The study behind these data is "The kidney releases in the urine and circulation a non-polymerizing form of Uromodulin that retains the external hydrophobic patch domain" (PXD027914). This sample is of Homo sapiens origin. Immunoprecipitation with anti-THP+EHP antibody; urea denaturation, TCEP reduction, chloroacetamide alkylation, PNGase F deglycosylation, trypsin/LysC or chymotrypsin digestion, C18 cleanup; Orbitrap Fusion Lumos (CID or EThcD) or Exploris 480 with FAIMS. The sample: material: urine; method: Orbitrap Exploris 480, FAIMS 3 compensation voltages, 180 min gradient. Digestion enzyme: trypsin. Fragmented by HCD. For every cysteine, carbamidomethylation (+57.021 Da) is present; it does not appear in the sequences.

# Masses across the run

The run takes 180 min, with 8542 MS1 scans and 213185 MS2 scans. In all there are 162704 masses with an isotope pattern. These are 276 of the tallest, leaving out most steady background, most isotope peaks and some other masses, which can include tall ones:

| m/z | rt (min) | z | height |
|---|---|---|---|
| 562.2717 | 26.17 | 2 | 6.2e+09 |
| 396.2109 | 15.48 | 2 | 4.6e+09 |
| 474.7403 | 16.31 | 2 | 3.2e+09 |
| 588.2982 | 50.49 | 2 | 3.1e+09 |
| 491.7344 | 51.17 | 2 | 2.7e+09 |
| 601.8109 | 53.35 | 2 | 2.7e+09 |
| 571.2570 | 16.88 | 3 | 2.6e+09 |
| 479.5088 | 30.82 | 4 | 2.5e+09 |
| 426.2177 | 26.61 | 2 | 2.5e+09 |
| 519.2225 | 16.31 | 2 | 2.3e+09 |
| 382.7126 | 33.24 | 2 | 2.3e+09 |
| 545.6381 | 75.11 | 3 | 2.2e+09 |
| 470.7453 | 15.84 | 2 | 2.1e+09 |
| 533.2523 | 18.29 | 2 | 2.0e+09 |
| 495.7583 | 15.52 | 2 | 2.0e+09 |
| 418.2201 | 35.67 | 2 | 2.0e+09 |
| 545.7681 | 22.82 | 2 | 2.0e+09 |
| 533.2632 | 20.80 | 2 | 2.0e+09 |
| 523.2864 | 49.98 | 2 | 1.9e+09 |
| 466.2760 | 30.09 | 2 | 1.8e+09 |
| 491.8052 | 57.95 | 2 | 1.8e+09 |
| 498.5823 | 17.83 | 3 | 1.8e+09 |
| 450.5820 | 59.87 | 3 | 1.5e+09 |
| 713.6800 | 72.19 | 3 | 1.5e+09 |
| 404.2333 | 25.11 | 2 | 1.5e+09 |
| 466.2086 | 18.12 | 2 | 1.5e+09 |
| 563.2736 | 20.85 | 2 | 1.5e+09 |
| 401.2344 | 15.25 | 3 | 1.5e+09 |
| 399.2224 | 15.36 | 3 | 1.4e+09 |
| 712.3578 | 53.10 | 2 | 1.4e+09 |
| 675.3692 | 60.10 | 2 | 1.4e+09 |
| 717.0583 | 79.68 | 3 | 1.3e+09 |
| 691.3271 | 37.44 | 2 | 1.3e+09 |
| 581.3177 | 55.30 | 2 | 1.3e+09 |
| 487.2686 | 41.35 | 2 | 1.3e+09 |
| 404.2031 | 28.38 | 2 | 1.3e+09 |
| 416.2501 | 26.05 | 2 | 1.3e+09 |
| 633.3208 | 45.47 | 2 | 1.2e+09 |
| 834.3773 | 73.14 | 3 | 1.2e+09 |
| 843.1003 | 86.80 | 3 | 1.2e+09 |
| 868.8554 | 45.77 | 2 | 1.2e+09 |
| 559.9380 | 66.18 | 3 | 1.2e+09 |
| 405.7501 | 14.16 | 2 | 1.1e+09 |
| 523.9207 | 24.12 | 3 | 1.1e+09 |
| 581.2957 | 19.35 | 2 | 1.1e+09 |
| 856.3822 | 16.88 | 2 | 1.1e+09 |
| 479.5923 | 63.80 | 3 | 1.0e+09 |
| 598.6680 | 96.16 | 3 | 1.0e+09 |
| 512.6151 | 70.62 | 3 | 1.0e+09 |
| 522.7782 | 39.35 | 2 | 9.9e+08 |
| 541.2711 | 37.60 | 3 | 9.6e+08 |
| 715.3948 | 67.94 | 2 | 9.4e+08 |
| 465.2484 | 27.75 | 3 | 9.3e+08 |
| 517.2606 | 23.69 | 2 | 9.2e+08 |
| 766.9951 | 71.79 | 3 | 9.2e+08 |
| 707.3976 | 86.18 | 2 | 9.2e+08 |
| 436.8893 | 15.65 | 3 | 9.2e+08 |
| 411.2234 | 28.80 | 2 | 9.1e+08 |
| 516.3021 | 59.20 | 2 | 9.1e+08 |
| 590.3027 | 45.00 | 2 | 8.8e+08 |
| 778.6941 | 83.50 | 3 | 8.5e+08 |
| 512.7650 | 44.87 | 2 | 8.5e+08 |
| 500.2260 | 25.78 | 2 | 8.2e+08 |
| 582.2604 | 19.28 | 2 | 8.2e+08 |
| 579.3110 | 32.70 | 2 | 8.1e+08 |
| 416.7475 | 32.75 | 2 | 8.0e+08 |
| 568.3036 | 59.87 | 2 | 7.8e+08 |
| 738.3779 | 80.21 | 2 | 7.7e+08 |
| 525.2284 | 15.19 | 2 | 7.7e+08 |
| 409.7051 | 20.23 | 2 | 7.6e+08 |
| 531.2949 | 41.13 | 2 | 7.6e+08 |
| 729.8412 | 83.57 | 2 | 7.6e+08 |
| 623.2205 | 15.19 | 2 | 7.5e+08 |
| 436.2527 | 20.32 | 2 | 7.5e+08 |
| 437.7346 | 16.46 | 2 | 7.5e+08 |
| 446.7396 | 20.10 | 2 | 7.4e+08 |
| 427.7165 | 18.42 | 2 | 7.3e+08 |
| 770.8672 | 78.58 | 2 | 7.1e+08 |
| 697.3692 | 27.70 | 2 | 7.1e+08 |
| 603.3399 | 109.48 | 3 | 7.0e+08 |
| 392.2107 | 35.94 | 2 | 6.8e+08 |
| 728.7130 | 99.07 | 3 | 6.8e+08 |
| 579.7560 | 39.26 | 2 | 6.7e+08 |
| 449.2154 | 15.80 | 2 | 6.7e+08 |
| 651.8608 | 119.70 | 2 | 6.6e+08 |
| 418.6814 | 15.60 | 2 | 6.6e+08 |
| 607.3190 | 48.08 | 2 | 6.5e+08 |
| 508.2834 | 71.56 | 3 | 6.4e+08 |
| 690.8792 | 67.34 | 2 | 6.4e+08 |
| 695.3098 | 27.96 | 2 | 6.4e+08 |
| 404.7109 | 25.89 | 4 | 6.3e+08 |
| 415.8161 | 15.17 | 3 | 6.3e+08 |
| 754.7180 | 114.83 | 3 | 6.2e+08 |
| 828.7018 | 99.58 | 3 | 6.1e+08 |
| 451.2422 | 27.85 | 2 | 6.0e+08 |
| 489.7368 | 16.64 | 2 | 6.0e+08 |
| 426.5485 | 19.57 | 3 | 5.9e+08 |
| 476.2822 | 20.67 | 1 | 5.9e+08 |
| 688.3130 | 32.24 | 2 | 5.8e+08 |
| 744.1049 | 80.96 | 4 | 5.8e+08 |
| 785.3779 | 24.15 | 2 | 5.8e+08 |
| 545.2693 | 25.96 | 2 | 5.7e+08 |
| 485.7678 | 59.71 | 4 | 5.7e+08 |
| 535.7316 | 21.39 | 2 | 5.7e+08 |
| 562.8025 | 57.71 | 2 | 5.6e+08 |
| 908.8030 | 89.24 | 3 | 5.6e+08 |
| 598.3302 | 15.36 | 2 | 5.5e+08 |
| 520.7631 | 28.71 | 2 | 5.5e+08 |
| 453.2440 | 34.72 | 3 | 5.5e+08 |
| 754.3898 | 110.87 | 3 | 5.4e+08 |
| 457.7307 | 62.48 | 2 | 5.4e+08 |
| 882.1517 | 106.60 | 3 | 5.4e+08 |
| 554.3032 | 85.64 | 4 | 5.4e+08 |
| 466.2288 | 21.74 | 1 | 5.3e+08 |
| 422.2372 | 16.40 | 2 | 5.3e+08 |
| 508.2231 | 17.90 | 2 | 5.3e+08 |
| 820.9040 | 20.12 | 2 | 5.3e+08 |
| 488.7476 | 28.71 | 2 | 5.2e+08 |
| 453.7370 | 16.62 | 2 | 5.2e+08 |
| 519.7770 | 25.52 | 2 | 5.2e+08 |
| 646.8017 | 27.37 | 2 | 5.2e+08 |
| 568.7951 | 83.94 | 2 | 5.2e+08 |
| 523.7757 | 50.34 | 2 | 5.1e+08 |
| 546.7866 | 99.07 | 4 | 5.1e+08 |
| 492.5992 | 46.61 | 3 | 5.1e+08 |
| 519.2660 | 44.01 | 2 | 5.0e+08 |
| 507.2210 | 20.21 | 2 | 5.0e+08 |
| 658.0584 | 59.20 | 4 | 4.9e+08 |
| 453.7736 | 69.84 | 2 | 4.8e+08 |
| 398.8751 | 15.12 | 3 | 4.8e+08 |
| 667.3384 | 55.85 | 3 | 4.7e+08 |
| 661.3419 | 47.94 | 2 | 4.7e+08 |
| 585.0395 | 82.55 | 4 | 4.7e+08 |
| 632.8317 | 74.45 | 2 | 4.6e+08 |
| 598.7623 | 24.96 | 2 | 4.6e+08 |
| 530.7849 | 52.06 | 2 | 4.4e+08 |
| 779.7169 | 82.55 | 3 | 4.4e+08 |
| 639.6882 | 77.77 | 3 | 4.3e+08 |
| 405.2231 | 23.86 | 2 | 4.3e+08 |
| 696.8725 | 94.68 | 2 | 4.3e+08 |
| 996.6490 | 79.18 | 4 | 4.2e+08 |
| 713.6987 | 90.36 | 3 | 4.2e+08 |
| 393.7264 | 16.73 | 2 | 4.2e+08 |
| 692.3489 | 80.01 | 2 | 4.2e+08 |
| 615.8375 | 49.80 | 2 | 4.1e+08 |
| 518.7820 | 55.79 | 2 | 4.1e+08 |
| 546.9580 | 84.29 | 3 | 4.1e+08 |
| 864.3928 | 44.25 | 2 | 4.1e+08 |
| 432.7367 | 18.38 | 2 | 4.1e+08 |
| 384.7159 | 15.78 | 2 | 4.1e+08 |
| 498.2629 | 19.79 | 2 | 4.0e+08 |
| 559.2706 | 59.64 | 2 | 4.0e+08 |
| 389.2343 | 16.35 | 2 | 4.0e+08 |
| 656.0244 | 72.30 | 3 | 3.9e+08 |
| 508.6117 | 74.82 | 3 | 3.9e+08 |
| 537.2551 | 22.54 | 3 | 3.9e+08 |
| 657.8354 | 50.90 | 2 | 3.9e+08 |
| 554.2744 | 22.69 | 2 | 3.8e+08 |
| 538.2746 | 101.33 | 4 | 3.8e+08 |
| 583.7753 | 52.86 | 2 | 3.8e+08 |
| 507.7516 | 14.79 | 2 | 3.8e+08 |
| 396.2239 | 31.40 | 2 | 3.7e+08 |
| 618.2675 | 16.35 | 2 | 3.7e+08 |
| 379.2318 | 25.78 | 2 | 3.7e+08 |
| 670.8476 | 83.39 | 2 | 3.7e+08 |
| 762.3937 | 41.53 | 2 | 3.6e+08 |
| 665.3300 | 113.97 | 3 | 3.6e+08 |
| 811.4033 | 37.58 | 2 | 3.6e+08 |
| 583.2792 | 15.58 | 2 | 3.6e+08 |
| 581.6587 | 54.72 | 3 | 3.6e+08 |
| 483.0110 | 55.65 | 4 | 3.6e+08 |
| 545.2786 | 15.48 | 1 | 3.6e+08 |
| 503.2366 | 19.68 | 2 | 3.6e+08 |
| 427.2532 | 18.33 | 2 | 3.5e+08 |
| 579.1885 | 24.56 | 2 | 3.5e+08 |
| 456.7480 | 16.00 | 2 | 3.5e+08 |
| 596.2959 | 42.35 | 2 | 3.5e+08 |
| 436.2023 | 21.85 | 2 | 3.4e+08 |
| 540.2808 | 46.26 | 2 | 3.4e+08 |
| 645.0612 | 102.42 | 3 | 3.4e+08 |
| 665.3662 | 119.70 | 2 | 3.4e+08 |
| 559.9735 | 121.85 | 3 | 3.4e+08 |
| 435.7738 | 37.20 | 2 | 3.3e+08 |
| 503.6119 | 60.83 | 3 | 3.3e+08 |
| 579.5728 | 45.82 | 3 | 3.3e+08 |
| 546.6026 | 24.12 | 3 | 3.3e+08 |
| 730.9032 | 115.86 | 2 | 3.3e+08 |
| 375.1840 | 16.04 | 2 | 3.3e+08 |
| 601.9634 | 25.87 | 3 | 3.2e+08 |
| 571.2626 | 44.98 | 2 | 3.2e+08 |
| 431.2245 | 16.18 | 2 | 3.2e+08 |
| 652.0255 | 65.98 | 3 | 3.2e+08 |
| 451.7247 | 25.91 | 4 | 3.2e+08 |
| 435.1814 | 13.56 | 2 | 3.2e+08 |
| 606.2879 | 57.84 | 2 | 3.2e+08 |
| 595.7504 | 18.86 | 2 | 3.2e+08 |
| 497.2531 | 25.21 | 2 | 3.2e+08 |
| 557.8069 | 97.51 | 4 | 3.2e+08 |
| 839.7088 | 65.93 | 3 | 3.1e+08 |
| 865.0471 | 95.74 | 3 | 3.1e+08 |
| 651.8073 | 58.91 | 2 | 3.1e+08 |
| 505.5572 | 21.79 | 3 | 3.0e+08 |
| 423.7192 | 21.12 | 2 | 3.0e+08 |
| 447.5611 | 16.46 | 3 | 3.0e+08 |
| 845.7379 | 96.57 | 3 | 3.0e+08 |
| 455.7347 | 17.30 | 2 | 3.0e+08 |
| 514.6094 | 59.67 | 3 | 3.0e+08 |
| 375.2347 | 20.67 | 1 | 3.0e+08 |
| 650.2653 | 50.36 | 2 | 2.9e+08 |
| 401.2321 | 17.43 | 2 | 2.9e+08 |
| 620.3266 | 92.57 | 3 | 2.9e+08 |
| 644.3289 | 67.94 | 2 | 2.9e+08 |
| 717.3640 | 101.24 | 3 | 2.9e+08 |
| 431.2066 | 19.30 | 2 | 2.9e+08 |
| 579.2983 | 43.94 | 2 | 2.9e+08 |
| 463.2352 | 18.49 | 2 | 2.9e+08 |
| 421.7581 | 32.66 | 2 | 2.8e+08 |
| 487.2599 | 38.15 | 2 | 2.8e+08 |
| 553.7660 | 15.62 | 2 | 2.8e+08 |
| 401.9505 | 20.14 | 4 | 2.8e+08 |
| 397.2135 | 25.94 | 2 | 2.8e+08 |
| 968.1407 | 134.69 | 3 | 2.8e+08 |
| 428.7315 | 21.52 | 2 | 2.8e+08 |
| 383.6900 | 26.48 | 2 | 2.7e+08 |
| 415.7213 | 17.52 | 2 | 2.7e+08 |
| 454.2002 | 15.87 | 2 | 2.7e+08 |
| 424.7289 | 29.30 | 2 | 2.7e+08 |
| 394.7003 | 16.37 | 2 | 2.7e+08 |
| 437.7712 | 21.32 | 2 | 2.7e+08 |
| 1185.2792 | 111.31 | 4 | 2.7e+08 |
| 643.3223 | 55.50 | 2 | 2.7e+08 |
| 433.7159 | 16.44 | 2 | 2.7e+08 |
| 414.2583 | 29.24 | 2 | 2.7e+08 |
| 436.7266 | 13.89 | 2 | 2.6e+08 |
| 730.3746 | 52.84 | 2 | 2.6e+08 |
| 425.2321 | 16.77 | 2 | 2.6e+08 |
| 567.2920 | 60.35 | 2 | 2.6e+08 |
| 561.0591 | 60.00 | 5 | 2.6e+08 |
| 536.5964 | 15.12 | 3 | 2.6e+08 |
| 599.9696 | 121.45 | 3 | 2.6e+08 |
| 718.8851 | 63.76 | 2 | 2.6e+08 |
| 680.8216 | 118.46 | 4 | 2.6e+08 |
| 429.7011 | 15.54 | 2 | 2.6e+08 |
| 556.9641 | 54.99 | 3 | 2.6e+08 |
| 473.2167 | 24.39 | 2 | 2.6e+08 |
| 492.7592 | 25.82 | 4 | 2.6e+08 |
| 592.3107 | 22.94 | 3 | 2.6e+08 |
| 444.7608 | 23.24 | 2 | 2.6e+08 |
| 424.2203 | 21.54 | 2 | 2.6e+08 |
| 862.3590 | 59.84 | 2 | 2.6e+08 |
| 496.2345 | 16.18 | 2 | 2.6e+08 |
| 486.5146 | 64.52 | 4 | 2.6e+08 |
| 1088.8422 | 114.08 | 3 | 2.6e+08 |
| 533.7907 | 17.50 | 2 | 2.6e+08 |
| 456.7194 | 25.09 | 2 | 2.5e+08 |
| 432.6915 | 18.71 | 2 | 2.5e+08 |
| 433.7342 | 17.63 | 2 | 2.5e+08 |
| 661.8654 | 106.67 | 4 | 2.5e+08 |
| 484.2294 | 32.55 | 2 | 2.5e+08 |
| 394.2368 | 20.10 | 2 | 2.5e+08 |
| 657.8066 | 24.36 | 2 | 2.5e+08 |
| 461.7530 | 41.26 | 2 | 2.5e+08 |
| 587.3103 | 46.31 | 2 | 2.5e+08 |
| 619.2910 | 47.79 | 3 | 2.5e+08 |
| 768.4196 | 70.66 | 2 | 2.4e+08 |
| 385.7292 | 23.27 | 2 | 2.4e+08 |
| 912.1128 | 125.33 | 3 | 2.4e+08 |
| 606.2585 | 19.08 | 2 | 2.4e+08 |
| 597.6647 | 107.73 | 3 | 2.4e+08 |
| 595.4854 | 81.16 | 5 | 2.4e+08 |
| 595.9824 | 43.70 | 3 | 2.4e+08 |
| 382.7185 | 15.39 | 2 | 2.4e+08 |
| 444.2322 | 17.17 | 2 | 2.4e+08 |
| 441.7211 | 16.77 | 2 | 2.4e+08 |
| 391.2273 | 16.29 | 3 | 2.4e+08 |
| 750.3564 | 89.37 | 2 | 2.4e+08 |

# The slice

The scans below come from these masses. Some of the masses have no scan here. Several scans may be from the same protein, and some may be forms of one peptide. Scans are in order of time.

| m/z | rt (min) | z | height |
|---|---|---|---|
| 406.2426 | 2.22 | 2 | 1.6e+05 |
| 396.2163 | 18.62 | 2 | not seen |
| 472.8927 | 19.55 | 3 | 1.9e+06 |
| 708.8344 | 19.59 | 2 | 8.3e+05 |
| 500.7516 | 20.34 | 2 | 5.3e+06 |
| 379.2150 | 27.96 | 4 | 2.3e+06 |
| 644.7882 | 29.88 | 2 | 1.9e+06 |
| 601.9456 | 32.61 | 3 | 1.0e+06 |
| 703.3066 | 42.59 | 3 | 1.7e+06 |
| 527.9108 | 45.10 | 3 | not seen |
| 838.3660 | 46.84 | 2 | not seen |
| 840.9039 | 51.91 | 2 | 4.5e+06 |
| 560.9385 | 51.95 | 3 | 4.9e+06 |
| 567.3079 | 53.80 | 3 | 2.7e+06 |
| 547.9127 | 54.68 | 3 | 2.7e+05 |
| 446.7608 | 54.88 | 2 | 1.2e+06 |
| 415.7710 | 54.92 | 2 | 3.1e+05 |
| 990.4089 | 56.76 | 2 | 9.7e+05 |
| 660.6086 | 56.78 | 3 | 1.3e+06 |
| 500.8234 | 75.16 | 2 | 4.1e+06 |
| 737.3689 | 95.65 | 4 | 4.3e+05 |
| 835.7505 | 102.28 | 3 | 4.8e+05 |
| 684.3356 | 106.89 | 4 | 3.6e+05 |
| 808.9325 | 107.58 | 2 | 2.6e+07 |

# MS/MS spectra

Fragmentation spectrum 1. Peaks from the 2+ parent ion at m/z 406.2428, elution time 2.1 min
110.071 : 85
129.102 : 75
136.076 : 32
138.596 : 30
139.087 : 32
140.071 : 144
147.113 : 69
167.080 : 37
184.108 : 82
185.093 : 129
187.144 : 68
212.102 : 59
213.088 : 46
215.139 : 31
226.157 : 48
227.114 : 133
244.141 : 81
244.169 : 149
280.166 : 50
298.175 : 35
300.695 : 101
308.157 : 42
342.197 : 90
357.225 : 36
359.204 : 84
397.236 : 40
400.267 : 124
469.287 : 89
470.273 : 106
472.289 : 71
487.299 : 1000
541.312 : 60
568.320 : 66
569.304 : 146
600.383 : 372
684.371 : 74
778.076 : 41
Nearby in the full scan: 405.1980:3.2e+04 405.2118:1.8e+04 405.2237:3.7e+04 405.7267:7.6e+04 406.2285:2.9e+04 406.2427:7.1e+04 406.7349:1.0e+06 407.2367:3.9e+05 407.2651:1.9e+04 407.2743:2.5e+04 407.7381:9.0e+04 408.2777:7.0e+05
Top candidate: NPTRVPK [speculative] or GGPLSPRK [speculative]
Different peptides fit this precursor.
Protein: Tumor necrosis factor receptor superfamily member 19L (RELT, Q969Z4), if the peptide is right
Fragment ions (first sequence):
y1: 147.11
y5: 600.38
y5^2: 300.70
b2: 212.10
b5: 568.32
y1-H2O: 129.10
y2-H2O: 226.16
a2: 184.11
precursor-H2O^2: 397.24
internal TRV: 357.23

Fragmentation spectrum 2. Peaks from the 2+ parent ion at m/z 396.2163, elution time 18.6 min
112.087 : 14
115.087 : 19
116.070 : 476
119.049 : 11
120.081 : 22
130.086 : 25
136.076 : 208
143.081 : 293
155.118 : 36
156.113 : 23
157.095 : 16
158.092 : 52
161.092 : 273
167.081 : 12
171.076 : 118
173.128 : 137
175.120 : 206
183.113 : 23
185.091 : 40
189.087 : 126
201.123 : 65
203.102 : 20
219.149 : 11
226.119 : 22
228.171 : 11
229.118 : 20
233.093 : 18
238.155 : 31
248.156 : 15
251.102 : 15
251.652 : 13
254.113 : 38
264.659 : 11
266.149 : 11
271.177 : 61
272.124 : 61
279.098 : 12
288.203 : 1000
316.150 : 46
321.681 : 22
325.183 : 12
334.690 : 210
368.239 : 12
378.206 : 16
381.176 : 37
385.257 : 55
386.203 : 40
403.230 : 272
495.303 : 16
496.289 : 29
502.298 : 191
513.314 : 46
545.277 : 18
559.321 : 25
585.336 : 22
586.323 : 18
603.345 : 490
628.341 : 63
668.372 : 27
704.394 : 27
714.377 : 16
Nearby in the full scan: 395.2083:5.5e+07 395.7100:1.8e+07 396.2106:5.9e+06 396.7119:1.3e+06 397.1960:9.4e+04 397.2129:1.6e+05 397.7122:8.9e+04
Top candidate: TSTVDLR [firm]
Protein: Mucin-16 (MUC16, Q8WXI7)
Fragment ions:
y1: 175.12
y2: 288.20
y3: 403.23
y4: 502.30
y4^2: 251.65
y5: 603.35
b2: 189.09
y1-NH3: 158.09
y2-NH3: 271.18
y3-NH3: 386.20
y5-H2O: 585.34
y5-NH3: 586.32
b2-H2O: 171.08
b3-H2O: 272.12
a2: 161.09
internal TV-CO: 173.13
internal TV-H2O: 183.11
internal TV: 201.12
internal DL: 229.12
internal TVD: 316.15
R-NH3 immonium: 112.09

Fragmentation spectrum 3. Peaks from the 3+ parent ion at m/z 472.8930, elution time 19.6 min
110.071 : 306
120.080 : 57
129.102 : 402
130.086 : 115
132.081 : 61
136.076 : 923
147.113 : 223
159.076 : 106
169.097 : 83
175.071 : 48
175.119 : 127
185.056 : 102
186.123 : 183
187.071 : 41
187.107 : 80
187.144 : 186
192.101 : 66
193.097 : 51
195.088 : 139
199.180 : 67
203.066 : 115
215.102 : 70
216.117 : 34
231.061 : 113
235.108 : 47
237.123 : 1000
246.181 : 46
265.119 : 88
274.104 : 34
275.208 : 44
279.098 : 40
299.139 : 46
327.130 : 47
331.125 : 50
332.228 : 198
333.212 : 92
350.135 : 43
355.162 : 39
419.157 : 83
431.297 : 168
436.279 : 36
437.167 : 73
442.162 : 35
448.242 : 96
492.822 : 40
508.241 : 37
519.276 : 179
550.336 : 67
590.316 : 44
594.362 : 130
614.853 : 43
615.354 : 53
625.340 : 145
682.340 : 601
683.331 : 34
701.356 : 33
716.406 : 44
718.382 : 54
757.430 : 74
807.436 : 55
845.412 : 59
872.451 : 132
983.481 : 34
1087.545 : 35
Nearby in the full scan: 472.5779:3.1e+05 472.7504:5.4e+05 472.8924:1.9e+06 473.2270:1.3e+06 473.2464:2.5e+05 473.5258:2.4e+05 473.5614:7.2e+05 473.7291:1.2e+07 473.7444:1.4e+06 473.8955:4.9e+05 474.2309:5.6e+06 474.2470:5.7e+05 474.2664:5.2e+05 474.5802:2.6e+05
Top candidate: VDDSQDYYVGKK [firm]
Protein: Prostate stem cell antigen (PSCA, O43653)
Fragment ions:
y1: 147.11
y2: 275.21
y3: 332.23
y4: 431.30
y5: 594.36
y6: 757.43
y7: 872.45
y9: 1087.55
b2: 215.10
y1-H2O: 129.10
y1-NH3: 130.09
y8-NH3: 983.48
a2: 187.11
internal DSQ: 331.13
internal DYY: 442.16
Y immonium: 136.08

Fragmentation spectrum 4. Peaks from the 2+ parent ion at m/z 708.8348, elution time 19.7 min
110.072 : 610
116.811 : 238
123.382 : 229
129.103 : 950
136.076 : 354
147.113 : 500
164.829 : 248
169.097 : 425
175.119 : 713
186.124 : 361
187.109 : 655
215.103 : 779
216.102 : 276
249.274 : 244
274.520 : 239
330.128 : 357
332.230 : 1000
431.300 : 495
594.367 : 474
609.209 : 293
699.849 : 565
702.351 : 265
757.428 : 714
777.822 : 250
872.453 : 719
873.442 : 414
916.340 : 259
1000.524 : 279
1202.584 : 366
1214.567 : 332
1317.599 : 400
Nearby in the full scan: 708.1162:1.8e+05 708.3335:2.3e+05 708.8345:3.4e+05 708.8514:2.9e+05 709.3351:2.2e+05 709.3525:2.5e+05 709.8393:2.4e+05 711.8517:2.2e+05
The same neutral mass as scan 3, in a different charge state and at about the same time. Shared peaks include scan 3's b2, y1, y3, y4, y5, y6 and y7.
Top candidate: VDDSQDYYVGKK [firm]
Protein: Prostate stem cell antigen (PSCA, O43653)
Fragment ions:
y1: 147.11
y3: 332.23
y4: 431.30
y5: 594.37
y6: 757.43
y7: 872.45
y8: 1000.52
y10: 1202.58
y11: 1317.60
b2: 215.10
b3: 330.13
y1-H2O: 129.10
a2: 187.11
internal GK: 186.12
Y immonium: 136.08

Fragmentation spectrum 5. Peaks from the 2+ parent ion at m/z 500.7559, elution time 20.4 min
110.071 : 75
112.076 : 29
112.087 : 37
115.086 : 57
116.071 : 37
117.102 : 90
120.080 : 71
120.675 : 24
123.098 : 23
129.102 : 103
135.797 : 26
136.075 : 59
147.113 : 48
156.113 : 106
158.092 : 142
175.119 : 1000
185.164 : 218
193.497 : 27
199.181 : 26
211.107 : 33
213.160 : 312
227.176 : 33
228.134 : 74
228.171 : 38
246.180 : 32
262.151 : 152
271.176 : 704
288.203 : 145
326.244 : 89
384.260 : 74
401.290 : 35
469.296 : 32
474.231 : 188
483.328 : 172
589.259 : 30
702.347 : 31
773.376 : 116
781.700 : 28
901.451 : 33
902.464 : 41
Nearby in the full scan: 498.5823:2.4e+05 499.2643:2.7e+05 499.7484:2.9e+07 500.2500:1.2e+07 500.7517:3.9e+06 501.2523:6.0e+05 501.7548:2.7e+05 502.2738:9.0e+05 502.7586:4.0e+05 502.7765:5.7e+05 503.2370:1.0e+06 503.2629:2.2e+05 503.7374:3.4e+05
Top candidate: VQAIDPDSR [firm]
Protein: Protocadherin Fat 2 (FAT2, Q9NYQ8)
Fragment ions:
y1: 175.12
y2: 262.15
y4: 474.23
y5: 589.26
y6: 702.35
y7: 773.38
b2: 228.13
y1-NH3: 158.09
b2-NH3: 211.11
a3: 271.18
R-NH3 immonium: 112.09

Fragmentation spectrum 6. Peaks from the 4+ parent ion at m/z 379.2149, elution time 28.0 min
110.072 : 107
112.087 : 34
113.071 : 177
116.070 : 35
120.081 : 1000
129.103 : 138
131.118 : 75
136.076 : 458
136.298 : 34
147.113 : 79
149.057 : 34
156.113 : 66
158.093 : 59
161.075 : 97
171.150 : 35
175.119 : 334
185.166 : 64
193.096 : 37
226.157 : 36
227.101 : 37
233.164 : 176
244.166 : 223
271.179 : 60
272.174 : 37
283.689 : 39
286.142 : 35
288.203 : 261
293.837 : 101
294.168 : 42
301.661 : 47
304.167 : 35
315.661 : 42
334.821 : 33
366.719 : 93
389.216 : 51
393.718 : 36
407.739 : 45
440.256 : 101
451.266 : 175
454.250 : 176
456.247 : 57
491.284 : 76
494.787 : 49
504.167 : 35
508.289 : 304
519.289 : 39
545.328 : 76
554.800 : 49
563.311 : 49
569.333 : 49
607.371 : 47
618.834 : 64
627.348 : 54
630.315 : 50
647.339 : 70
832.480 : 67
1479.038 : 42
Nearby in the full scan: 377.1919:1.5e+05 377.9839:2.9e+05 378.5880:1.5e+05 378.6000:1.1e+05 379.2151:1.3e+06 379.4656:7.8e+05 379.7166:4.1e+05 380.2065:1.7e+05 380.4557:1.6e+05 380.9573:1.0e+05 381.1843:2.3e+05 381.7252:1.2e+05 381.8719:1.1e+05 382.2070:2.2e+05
Top candidate: FLQHRPQVGYIR [firm]
Protein: Cartilage oligomeric matrix protein (COMP, P49747) (or a close relative)
Fragment ions:
y1: 175.12
y2: 288.20
y3: 451.27
y4: 508.29
y8^2: 494.79
y10^2: 627.35
b3: 389.22
b7^2: 454.25
y1-NH3: 158.09
y2-NH3: 271.18
y9-NH3^2: 554.80
y10-NH3^2: 618.83
a2: 233.16
internal HR: 294.17
H immonium: 110.07
R-NH3 immonium: 112.09
F immonium: 120.08
Y immonium: 136.08

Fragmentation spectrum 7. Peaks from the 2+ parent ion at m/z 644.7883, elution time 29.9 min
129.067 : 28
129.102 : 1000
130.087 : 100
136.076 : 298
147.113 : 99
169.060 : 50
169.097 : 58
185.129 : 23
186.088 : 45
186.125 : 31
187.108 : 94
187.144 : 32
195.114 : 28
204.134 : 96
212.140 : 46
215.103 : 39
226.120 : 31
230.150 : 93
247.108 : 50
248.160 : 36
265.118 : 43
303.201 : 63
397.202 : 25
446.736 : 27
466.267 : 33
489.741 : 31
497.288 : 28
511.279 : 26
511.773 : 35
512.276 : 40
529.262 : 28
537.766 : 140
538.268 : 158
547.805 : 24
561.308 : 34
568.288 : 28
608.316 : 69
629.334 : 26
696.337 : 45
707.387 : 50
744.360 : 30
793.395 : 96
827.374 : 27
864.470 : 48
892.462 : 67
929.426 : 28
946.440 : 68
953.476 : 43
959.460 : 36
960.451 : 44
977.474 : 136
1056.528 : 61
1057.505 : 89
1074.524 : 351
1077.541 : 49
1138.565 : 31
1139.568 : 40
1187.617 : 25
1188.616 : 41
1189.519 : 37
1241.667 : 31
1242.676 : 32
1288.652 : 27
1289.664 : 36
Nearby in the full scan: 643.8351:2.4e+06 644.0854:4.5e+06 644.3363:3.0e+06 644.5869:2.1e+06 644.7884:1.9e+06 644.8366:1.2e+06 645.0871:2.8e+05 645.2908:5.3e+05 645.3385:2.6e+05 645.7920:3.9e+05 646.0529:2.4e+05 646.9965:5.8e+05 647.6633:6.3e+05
Relative to scan 4, this peptide measures about 128.09 Da lighter. Recurring here: that scan's b2 and y1. Moved by the same mass: scan 4's y3 to 204.13 (y2 here), y4 to 303.20 (y3 here), y5 to 466.27 (y4 here), y6 to 629.33 (y5 here), y7 to 744.36 (y6 here).
Top candidate: VDDSQDYYVGK [firm]
Protein: Prostate stem cell antigen (PSCA, O43653)
Fragment ions:
y1: 147.11
y2: 204.13
y3: 303.20
y4: 466.27
y5: 629.33
y6: 744.36
y8: 959.46
y10: 1189.52
b2: 215.10
y1-H2O: 129.10
y1-NH3: 130.09
y2-H2O: 186.13
a2: 187.11
Y immonium: 136.08

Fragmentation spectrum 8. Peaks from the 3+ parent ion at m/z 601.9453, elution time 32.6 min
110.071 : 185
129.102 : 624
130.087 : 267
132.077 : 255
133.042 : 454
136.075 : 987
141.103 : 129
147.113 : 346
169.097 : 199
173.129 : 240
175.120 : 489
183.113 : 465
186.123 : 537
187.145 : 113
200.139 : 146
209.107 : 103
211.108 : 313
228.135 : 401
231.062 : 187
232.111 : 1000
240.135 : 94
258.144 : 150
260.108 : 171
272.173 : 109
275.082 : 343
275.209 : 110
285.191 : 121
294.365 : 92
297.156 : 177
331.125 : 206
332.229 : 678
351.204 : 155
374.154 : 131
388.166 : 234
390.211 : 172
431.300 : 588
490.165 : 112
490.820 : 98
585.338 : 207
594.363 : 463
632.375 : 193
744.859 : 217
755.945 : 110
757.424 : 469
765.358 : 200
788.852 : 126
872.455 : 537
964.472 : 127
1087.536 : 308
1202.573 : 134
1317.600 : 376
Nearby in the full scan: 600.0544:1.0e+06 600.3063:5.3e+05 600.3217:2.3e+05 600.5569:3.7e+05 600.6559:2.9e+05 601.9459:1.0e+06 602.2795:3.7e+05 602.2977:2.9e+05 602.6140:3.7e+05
Against scan 3, the neutral mass is about 387.16 Da heavier. Shared peaks include scan 3's y1, y2, y3, y4, y5, y6, y7 and y9.
Top candidate: LNCVDDSQDYYVGKK [firm]
Protein: Prostate stem cell antigen (PSCA, O43653)
Fragment ions:
y1: 147.11
y2: 275.21
y3: 332.23
y4: 431.30
y5: 594.36
y6: 757.42
y7: 872.46
y9: 1087.54
y10: 1202.57
y11: 1317.60
y13^2: 788.85
b2: 228.14
b3: 388.17
y1-H2O: 129.10
y1-NH3: 130.09
b2-NH3: 211.11
a2: 200.14
internal GK: 186.12
internal DD: 231.06
internal CV-CO: 232.11
internal CV: 260.11
internal NC: 275.08
internal VGK: 285.19
internal DSQ: 331.13
internal CVDD: 490.17
C(cam) immonium: 133.04
Y immonium: 136.08

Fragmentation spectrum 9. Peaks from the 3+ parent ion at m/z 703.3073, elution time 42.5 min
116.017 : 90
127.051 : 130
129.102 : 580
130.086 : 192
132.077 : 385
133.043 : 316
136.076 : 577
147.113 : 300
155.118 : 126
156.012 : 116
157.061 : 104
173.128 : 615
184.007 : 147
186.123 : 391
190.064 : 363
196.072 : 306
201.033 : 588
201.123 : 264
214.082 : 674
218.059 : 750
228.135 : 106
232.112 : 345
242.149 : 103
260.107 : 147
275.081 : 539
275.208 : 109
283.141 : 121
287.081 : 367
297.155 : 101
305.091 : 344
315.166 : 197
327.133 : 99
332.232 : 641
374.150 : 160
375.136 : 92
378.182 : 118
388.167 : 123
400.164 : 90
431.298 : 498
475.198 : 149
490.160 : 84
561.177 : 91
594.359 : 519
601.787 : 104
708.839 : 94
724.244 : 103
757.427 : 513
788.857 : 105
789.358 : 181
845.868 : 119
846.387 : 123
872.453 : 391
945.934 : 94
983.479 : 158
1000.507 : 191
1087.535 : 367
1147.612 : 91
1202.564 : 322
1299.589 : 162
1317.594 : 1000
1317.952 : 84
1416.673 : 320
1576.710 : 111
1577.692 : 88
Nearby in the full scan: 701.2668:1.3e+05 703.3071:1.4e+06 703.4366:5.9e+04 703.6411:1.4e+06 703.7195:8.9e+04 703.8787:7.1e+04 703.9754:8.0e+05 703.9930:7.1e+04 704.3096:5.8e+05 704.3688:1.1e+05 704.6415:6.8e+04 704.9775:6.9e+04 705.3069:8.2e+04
Compared with scan 8, this peptide measures about 304.09 Da heavier. Recurring here: that scan's y4, y5, y6, y7, y9, y10, y11 and y13^2.
Top candidate: GCSLNCVDDSQDYYVGKK [firm]
Protein: Prostate stem cell antigen (PSCA, O43653)
Fragment ions:
y1: 147.11
y2: 275.21
y3: 332.23
y4: 431.30
y5: 594.36
y6: 757.43
y7: 872.45
y8: 1000.51
y9: 1087.54
y10: 1202.56
y10^2: 601.79
y11: 1317.59
y12: 1416.67
y12^2: 708.84
y13: 1576.71
y13^2: 788.86
y14^2: 845.87
y16^2: 945.93
b2: 218.06
b3: 305.09
y1-H2O: 129.10
y1-NH3: 130.09
y8-NH3: 983.48
y11-H2O: 1299.59
b3-H2O: 287.08
b4-H2O: 400.16
a2: 190.06
internal SL-CO: 173.13
internal GK: 186.12
internal SL: 201.12
internal LN: 228.14
internal CV-CO: 232.11
internal CV: 260.11
internal NC: 275.08
internal SLN-H2O: 297.16
internal SLN: 315.17
internal YY: 327.13
internal NCV: 374.15
internal CVD: 375.14
internal LNC: 388.17
internal CSLN: 475.20
internal CVDD: 490.16
C(cam) immonium: 133.04
Y immonium: 136.08
y13^2 M+1: 789.36

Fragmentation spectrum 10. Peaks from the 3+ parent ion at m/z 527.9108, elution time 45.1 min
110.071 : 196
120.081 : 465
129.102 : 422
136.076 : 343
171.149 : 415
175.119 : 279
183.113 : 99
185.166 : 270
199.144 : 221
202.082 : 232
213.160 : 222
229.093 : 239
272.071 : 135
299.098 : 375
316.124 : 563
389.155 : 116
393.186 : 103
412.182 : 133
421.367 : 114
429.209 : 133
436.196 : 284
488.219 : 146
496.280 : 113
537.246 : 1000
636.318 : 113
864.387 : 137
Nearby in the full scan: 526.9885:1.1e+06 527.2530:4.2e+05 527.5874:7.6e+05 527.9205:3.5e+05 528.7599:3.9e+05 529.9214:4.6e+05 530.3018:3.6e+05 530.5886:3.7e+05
Top candidate: VVECVMNNVTCTR [firm]
Protein: Fatty acid-binding protein 5 (FABP5, Q01469)
Fragment ions:
y1: 175.12
y3: 436.20
y4: 537.25
y5: 636.32
y7: 864.39
b2: 199.14
b4: 488.22
a2: 171.15
internal NNVT: 429.21

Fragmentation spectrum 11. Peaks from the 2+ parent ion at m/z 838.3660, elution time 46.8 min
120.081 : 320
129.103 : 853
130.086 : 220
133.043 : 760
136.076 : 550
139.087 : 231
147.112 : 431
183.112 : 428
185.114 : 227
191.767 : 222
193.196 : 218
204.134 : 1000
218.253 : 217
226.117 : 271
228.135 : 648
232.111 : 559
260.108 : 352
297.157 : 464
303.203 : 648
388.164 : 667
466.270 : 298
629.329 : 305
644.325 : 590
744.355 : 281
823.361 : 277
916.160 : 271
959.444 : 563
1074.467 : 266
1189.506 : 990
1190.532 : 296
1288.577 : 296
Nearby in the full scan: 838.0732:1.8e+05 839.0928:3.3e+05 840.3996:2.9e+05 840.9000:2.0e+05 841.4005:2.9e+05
Against scan 8, this peptide measures about 128.10 Da lighter. The peaks in common include that scan's b2, b3 and y1. Shifted by that mass: that scan's y3 to 204.13 (y2 here), y4 to 303.20 (y3 here), y5 to 466.27 (y4 here), y6 to 629.33 (y5 here), y7 to 744.36 (y6 here).
Top candidate: LNCVDDSQDYYVGK [firm]
Protein: Prostate stem cell antigen (PSCA, O43653)
Fragment ions:
y1: 147.11
y2: 204.13
y3: 303.20
y4: 466.27
y5: 629.33
y6: 744.36
y8: 959.44
y9: 1074.47
y10: 1189.51
y11: 1288.58
b2: 228.14
b3: 388.16
y1-H2O: 129.10
y1-NH3: 130.09
internal CV-CO: 232.11
internal CV: 260.11
C(cam) immonium: 133.04
Y immonium: 136.08

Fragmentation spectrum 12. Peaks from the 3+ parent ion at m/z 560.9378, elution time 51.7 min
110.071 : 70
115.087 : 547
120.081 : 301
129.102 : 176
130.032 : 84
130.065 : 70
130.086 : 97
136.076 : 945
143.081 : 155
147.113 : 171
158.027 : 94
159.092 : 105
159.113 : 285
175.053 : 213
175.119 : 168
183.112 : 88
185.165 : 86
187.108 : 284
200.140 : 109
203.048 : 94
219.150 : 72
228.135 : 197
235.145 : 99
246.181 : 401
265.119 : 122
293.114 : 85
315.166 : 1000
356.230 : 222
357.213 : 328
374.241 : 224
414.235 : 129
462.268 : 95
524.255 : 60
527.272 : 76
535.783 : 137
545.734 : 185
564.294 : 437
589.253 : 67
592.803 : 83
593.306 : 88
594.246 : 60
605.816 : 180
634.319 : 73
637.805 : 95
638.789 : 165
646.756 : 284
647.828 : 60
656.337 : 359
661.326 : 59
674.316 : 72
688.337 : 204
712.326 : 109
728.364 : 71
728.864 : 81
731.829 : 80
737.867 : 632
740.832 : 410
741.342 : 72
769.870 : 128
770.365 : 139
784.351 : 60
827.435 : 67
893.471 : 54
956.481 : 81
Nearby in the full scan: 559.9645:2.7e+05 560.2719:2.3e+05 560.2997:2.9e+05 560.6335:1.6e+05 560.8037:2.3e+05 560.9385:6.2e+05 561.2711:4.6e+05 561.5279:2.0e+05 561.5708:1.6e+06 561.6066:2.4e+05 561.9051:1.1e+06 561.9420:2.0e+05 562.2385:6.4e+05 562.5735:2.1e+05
Top candidate: [Carbamyl]-VYTM[Oxidation]GPPREELSSR [good]
Fragment ions:
y1: 175.12
y4: 462.27
y9^2: 535.78
y10^2: 564.29
y11^2: 637.81
y12^2: 688.34
y13^2: 769.87
b1: 143.08
y8-NH3: 956.48
y9-NH3^2: 527.27
y11-CH4SO^2: 605.82
y12-CH4SO^2: 656.34
y13-CH4SO^2: 737.87
a1: 115.09
Y immonium: 136.08

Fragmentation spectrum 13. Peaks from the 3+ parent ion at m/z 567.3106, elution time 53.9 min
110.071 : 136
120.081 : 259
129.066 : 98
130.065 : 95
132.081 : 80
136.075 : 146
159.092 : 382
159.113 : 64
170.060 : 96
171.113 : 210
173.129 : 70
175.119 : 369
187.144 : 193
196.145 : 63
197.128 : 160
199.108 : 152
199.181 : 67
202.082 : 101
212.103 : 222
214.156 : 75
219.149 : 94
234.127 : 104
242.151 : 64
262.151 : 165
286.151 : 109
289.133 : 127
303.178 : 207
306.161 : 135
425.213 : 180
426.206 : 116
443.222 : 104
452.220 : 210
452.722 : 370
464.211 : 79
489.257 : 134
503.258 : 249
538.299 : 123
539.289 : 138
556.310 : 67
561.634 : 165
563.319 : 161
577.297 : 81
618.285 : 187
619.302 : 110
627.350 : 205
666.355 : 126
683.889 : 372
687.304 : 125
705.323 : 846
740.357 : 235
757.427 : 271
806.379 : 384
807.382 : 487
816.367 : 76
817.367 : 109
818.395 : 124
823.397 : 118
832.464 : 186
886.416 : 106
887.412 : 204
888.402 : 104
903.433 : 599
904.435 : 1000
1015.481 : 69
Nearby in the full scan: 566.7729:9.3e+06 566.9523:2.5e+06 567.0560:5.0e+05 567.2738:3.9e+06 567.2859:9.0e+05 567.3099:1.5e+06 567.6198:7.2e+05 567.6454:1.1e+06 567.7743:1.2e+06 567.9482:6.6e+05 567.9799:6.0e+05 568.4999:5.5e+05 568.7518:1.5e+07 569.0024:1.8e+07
Top candidate: WFLQHRPQVGYIR [firm]
Protein: Cartilage oligomeric matrix protein (COMP, P49747) (or a close relative)
Fragment ions:
y1: 175.12
y7: 832.46
y9^2: 563.32
y10^2: 627.35
y11^2: 683.89
y12^2: 757.43
a2: 306.16
precursor-NH3^3: 561.63
H immonium: 110.07
F immonium: 120.08
Y immonium: 136.08
W immonium: 159.09

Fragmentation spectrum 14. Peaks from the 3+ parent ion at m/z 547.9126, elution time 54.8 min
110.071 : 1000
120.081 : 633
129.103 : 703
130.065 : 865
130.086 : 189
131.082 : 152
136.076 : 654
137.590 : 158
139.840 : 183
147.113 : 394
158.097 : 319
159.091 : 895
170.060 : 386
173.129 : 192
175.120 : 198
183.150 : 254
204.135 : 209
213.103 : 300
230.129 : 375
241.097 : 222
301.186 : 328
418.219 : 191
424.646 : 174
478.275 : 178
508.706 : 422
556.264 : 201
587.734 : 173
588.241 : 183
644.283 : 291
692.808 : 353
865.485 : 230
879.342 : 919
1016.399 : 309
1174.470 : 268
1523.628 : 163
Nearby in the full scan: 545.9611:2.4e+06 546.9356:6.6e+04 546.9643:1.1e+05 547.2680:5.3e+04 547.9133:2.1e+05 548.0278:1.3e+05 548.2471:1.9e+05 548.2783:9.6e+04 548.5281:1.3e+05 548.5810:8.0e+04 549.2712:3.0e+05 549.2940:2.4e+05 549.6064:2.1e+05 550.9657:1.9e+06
Top candidate: WAPLGTHGCDEWGR [firm]
Protein: Tumor necrosis factor receptor superfamily member 19L (RELT, Q969Z4)
Fragment ions:
y1: 175.12
y3: 418.22
y7: 879.34
y8: 1016.40
y8^2: 508.71
y10: 1174.47
y10^2: 587.73
y11^2: 644.28
y12^2: 692.81
a2: 230.13
H immonium: 110.07
W immonium: 159.09
y10^2 M+1: 588.24

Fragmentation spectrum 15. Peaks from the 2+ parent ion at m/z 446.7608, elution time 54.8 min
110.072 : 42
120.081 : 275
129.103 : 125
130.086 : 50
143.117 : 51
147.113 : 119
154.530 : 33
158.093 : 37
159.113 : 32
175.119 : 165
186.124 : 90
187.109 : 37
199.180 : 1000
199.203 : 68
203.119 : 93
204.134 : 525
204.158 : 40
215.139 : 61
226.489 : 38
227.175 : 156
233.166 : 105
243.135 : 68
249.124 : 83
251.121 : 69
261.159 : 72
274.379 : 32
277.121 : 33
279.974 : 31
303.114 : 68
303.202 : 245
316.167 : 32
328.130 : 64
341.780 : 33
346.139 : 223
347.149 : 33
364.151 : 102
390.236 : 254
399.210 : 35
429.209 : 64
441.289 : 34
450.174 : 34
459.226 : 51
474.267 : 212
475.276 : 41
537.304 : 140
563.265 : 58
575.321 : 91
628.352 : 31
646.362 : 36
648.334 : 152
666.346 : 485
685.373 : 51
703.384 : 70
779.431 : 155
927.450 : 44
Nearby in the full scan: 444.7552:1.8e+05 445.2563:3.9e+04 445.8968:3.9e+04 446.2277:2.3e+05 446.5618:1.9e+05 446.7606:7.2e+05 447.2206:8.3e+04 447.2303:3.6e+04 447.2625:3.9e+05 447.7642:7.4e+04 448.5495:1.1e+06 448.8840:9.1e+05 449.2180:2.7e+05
Top candidate: LIEFSVGK [firm]
Protein: Transmembrane 7 superfamily member 3 (TM7SF3, Q9NS93)
Fragment ions:
y1: 147.11
y2: 204.13
y3: 303.20
y4: 390.24
y5: 537.30
y6: 666.35
y7: 779.43
b2: 227.18
y1-H2O: 129.10
y1-NH3: 130.09
y2-H2O: 186.12
y2-NH3: 187.11
y6-H2O: 648.33
a2: 199.18
internal IE-CO: 215.14
internal IE: 243.14
internal EF-CO: 249.12
internal EF: 277.12
internal EFS-H2O: 346.14
internal EFS: 364.15
F immonium: 120.08

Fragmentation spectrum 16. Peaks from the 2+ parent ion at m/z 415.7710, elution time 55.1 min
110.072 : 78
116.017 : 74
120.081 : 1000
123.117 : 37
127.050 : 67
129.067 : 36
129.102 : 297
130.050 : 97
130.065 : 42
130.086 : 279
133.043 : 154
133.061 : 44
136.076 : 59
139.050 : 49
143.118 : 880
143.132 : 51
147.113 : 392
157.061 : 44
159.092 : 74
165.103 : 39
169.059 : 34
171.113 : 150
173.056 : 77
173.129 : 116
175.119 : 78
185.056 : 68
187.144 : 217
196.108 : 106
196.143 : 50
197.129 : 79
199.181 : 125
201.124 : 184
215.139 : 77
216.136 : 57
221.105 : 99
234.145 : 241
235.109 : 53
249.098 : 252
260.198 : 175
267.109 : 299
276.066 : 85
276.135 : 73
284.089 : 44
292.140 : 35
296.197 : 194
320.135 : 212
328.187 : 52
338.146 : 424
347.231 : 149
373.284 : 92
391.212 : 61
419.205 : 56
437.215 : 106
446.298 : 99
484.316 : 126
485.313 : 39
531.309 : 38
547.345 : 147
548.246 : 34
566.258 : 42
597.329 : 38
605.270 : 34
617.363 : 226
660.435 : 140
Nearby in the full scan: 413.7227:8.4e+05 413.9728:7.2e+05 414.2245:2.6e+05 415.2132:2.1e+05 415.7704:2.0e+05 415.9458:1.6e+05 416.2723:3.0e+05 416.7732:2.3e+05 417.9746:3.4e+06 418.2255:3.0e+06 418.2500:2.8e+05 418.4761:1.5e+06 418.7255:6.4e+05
Top candidate: GLLTVISK [firm]
Protein: Prostate stem cell antigen (PSCA, O43653)
Fragment ions:
y1: 147.11
y2: 234.15
y3: 347.23
y4: 446.30
y5: 547.35
y6: 660.44
b2: 171.11
b5: 484.32
y1-H2O: 129.10
y1-NH3: 130.09
y2-H2O: 216.14
y4-NH3^2: 215.14
a2: 143.12

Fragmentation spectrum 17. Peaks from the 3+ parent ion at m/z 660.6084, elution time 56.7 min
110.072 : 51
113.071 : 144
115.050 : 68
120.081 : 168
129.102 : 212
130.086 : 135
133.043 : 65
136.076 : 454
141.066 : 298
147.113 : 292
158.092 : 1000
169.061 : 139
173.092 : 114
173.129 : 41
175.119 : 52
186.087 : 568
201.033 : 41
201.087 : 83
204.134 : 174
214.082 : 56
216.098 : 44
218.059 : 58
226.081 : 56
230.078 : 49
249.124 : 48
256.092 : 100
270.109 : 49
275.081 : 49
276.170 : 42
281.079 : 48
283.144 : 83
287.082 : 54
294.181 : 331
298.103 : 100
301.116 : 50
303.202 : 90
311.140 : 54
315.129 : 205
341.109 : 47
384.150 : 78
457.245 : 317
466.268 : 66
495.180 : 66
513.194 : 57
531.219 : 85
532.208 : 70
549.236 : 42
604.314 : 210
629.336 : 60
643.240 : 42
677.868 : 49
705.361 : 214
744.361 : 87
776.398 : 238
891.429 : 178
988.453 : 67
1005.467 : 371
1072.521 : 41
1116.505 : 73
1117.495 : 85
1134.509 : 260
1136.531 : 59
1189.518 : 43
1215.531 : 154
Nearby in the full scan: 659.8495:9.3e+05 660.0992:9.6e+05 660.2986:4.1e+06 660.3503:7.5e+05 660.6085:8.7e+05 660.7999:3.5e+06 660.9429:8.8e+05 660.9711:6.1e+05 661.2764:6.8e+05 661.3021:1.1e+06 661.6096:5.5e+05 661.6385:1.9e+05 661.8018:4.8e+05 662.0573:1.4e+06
Against scan 9, the neutral mass is about 128.10 Da lighter. Recurring here: that scan's b2 and y1. Moved by the same mass: that scan's y3 to 204.13 (y2 here), y4 to 303.20 (y3 here), y5 to 466.27 (y4 here), y6 to 629.34 (y5 here), y7 to 744.36 (y6 here).
Top candidate: GCSLNCVDDSQDYYVGK [firm]
Protein: Prostate stem cell antigen (PSCA, O43653)
Fragment ions:
y1: 147.11
y2: 204.13
y3: 303.20
y4: 466.27
y5: 629.34
y6: 744.36
y10: 1189.52
b2: 218.06
b5: 532.21
y1-H2O: 129.10
y1-NH3: 130.09
b3-H2O: 287.08
C(cam) immonium: 133.04
Y immonium: 136.08

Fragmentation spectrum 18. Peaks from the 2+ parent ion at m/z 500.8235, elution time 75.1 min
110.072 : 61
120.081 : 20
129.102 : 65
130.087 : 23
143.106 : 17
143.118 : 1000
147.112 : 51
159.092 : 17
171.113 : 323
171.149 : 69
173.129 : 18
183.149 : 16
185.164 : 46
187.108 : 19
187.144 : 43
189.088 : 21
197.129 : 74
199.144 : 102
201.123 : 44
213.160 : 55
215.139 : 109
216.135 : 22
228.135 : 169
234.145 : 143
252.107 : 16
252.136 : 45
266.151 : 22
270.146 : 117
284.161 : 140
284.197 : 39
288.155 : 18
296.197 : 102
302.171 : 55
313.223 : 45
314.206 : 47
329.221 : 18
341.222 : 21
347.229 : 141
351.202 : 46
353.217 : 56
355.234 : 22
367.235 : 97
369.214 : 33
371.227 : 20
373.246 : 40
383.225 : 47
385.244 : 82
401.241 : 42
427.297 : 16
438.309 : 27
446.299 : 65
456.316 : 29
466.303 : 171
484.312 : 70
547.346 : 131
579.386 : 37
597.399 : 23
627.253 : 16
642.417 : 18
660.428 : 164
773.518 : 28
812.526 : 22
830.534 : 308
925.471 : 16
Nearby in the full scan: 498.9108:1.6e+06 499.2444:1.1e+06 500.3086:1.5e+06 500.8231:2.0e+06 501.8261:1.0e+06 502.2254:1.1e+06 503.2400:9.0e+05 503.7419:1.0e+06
Compared with scan 16, the neutral mass is about 170.11 Da heavier. Recurring here: that scan's y1, y2, y3, y4, y5 and y6. Shifted by that mass: scan 16's b2 to 341.22 (b4 here).
Top candidate: AVGLLTVISK [firm]
Protein: Prostate stem cell antigen (PSCA, O43653)
Fragment ions:
y1: 147.11
y2: 234.15
y3: 347.23
y4: 446.30
y5: 547.35
y6: 660.43
y7: 773.52
y8: 830.53
b2: 171.11
b3: 228.14
b4: 341.22
y1-H2O: 129.10
y1-NH3: 130.09
y2-H2O: 216.14
y3-H2O: 329.22
y6-H2O: 642.42
y8-H2O: 812.53
a2: 143.12
a4: 313.22
internal TV-CO: 173.13
internal VI-CO: 185.16
internal LT-CO: 187.14
internal LT-H2O: 197.13
internal TV: 201.12
internal VI: 213.16
internal LT: 215.14
internal GLL: 284.20
internal LTV-H2O: 296.20
internal LTV: 314.21
internal GLLT: 385.24
internal TVIS: 401.24

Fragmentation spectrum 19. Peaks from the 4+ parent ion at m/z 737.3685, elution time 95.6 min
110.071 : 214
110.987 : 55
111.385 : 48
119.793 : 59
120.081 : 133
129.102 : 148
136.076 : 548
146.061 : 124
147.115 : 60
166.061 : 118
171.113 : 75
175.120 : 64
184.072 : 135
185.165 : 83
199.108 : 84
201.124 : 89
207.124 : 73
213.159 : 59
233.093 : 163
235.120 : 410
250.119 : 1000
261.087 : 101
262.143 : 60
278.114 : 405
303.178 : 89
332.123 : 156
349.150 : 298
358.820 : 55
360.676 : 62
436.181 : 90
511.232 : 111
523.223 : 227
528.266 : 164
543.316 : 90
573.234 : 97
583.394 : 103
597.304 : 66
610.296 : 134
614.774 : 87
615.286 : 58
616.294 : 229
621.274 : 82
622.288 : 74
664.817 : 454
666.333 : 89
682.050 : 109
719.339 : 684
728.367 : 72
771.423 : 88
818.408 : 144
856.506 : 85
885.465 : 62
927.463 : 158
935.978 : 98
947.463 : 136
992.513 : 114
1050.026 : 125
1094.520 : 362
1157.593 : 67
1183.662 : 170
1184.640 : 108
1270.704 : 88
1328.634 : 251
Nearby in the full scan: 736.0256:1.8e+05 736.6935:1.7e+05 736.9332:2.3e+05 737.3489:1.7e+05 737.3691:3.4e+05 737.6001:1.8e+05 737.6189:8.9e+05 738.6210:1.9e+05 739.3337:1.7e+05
Top candidate: NYASPTTLN[Deamidated]ITVVKDPHFEVPVTCDK [good]
Protein: Protocadherin Fat 2 (FAT2, Q9NYQ8)
Fragment ions:
y1: 147.12
y2: 262.14
y4: 523.22
y5: 622.29
y6: 719.34
y7: 818.41
y8: 947.46
y9: 1094.52
y10^2: 616.29
y11: 1328.63
y11^2: 664.82
y15^2: 885.47
y16^2: 935.98
y17^2: 992.51
y18^2: 1050.03
b2: 278.11
b3: 349.15
b4: 436.18
y1-H2O: 129.10
y16-NH3^2: 927.46
b2-NH3: 261.09
b3-NH3: 332.12
a2: 250.12
internal PT-CO: 171.11
internal PT: 199.11
internal TV: 201.12
internal PH-CO: 207.12
internal PH: 235.12
internal PHFE: 511.23
internal PTTLN[Deamidated]: 528.27
internal PVTCD: 573.23
internal PHFEV: 610.30
H immonium: 110.07
F immonium: 120.08
Y immonium: 136.08

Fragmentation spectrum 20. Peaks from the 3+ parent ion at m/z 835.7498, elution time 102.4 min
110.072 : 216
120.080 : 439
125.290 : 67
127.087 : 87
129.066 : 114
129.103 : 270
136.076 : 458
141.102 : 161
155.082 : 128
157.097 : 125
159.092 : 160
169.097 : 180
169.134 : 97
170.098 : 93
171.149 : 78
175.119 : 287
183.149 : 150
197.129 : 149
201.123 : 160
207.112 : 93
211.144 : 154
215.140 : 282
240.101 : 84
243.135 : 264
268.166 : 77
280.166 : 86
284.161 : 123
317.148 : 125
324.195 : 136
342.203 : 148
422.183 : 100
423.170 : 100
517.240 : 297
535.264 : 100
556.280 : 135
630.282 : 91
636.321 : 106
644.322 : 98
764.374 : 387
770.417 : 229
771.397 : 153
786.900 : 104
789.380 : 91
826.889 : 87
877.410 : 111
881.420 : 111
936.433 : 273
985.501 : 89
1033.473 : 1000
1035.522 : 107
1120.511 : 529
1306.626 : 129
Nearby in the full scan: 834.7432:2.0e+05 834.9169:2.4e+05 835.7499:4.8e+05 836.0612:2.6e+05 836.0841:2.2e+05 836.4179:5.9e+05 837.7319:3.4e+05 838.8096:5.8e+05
Top candidate: none found

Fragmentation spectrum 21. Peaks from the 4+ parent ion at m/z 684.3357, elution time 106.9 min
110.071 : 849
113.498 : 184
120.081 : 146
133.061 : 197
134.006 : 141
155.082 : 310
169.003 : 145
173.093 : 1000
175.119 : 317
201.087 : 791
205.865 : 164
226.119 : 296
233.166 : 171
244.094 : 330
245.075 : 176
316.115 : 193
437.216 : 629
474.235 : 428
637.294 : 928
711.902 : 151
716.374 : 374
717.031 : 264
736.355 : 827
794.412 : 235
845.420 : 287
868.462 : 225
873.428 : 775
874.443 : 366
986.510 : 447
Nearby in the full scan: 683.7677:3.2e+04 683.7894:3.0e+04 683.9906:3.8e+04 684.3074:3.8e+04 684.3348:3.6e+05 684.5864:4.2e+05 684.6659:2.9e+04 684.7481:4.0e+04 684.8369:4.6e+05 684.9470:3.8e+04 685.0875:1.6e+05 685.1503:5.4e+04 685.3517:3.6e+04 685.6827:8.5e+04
Top candidate: AEDQGSPQWHDLATVIIHVYPSDR [good]
Protein: Protocadherin Fat 2 (FAT2, Q9NYQ8)
Fragment ions:
y1: 175.12
y4: 474.24
y5: 637.29
y7: 873.43
y7^2: 437.22
y8: 986.51
y15^2: 868.46
y18^3: 716.37
y22^3: 845.42
b2: 201.09
b3: 316.12
a2: 173.09
internal PQ: 226.12
internal DQ: 244.09
H immonium: 110.07

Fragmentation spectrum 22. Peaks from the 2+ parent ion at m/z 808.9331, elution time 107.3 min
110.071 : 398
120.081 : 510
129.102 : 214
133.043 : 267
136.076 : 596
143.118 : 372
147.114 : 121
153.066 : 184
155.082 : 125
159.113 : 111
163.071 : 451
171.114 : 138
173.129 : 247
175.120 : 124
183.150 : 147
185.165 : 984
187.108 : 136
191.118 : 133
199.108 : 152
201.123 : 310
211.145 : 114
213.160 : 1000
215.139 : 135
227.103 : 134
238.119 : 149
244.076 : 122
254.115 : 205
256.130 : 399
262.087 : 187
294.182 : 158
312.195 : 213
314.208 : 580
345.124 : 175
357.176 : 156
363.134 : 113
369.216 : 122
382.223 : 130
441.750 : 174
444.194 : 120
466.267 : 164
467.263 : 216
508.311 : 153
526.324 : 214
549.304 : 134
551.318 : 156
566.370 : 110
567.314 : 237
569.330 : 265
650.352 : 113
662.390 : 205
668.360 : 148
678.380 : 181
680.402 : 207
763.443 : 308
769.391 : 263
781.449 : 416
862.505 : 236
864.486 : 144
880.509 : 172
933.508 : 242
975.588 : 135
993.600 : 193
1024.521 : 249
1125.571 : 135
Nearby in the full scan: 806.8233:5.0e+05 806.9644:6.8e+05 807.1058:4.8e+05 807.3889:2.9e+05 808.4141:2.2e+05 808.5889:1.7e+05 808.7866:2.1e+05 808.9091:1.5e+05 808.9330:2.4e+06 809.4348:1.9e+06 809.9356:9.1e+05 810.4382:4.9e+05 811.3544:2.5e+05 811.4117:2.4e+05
Top candidate: LVTPTPGLTLTCTVSG [tentative] or LVTPTGPLTLTCTVSG [speculative]
The order of two neighbouring residues is in doubt.
Fragment ions (first sequence):
y2: 163.07
b2: 213.16
b3: 314.21
b9: 880.51
b10: 993.60
b9-H2O: 862.51
b10-H2O: 975.59
a2: 185.17
internal TPG-H2O: 238.12
internal TPG: 256.13
internal TCT-H2O: 345.12
internal TCT: 363.13
internal TPGL: 369.22
internal PTPGL: 466.27
internal PTPGLT: 567.31
C(cam) immonium: 133.04

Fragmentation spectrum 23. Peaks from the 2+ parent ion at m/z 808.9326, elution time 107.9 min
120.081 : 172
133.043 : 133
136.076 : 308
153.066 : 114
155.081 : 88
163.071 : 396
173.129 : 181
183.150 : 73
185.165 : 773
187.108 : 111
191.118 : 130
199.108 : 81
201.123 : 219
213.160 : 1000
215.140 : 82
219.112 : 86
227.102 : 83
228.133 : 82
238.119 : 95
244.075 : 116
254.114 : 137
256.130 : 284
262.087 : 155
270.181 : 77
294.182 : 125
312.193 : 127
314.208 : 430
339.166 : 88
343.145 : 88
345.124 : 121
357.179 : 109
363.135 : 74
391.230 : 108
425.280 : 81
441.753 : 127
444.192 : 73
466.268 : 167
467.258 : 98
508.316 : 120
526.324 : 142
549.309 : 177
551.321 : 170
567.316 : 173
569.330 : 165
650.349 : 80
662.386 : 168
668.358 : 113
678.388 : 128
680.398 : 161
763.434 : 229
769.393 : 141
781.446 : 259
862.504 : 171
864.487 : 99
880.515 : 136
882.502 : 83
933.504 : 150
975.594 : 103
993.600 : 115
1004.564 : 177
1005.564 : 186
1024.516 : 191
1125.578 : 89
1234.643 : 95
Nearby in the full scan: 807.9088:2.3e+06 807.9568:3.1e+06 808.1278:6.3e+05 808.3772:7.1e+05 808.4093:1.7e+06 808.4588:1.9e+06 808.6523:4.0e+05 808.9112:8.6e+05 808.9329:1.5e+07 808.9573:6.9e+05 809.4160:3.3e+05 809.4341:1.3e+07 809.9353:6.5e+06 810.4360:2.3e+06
Top candidate: LVTPTPGLTLTCTVSG [fair] or LVTPTGPLTLTCTVSG [speculative]
The order of two neighbouring residues is in doubt.
Fragment ions (first sequence):
y2: 163.07
b2: 213.16
b3: 314.21
b9: 880.52
b10: 993.60
b9-H2O: 862.50
b10-H2O: 975.59
a2: 185.17
internal TPG-H2O: 238.12
internal TPG: 256.13
internal TCT-H2O: 345.12
internal TCT: 363.14
internal PTPGL: 466.27
internal PTPGLT: 567.32
C(cam) immonium: 133.04

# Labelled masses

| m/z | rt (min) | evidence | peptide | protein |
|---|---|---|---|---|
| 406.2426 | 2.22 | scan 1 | NPTRVPK (only a guess) | RELT, if the peptide is right |
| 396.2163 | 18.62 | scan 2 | TSTVDLR | MUC16 |
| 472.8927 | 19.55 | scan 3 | VDDSQDYYVGKK | PSCA |
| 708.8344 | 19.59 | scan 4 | VDDSQDYYVGKK | PSCA |
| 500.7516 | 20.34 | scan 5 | VQAIDPDSR | FAT2 |
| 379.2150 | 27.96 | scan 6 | FLQHRPQVGYIR | COMP (or a close relative) |
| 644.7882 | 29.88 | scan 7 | VDDSQDYYVGK | PSCA |
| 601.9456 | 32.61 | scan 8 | LNCVDDSQDYYVGKK | PSCA |
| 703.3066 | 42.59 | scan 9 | GCSLNCVDDSQDYYVGKK | PSCA |
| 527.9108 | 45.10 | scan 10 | VVECVMNNVTCTR | FABP5 |
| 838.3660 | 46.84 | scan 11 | LNCVDDSQDYYVGK | PSCA |
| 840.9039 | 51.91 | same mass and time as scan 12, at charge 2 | [Carbamyl]-VYTM[Oxidation]GPPREELSSR | - |
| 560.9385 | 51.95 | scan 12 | [Carbamyl]-VYTM[Oxidation]GPPREELSSR | - |
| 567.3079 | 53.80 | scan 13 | WFLQHRPQVGYIR | COMP (or a close relative) |
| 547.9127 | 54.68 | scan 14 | WAPLGTHGCDEWGR | RELT |
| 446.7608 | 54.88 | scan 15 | LIEFSVGK | TM7SF3 |
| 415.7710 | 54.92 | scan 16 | GLLTVISK | PSCA |
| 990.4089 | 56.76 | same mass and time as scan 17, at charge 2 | GCSLNCVDDSQDYYVGK | PSCA |
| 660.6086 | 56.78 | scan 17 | GCSLNCVDDSQDYYVGK | PSCA |
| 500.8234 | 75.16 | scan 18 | AVGLLTVISK | PSCA |
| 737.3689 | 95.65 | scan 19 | NYASPTTLN[Deamidated]ITVVKDPHFEVPVTCDK | FAT2 |
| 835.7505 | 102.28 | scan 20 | not assigned | - |
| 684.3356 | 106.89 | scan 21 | AEDQGSPQWHDLATVIIHVYPSDR | FAT2 |
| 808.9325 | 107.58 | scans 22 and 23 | LVTPTPGLTLTCTVSG (uncertain) | - |

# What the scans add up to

- Scans 3, 4, 7, 8, 9, 11, 16, 17 and 18: 8 peptides of Prostate stem cell antigen (PSCA, O43653). These scans cover residues 46-73 of its 114 residues.
- Scans 5, 19 and 21: 3 peptides of Protocadherin Fat 2 (FAT2, Q9NYQ8). These scans cover residues 647-672, 1632-1655 and 2401-2409 of its 4349 residues.
- Scans 6 and 13: 2 peptides of Cartilage oligomeric matrix protein (COMP, P49747). These scans cover residues 684-696 of its 757 residues. Each could also come from a close relative.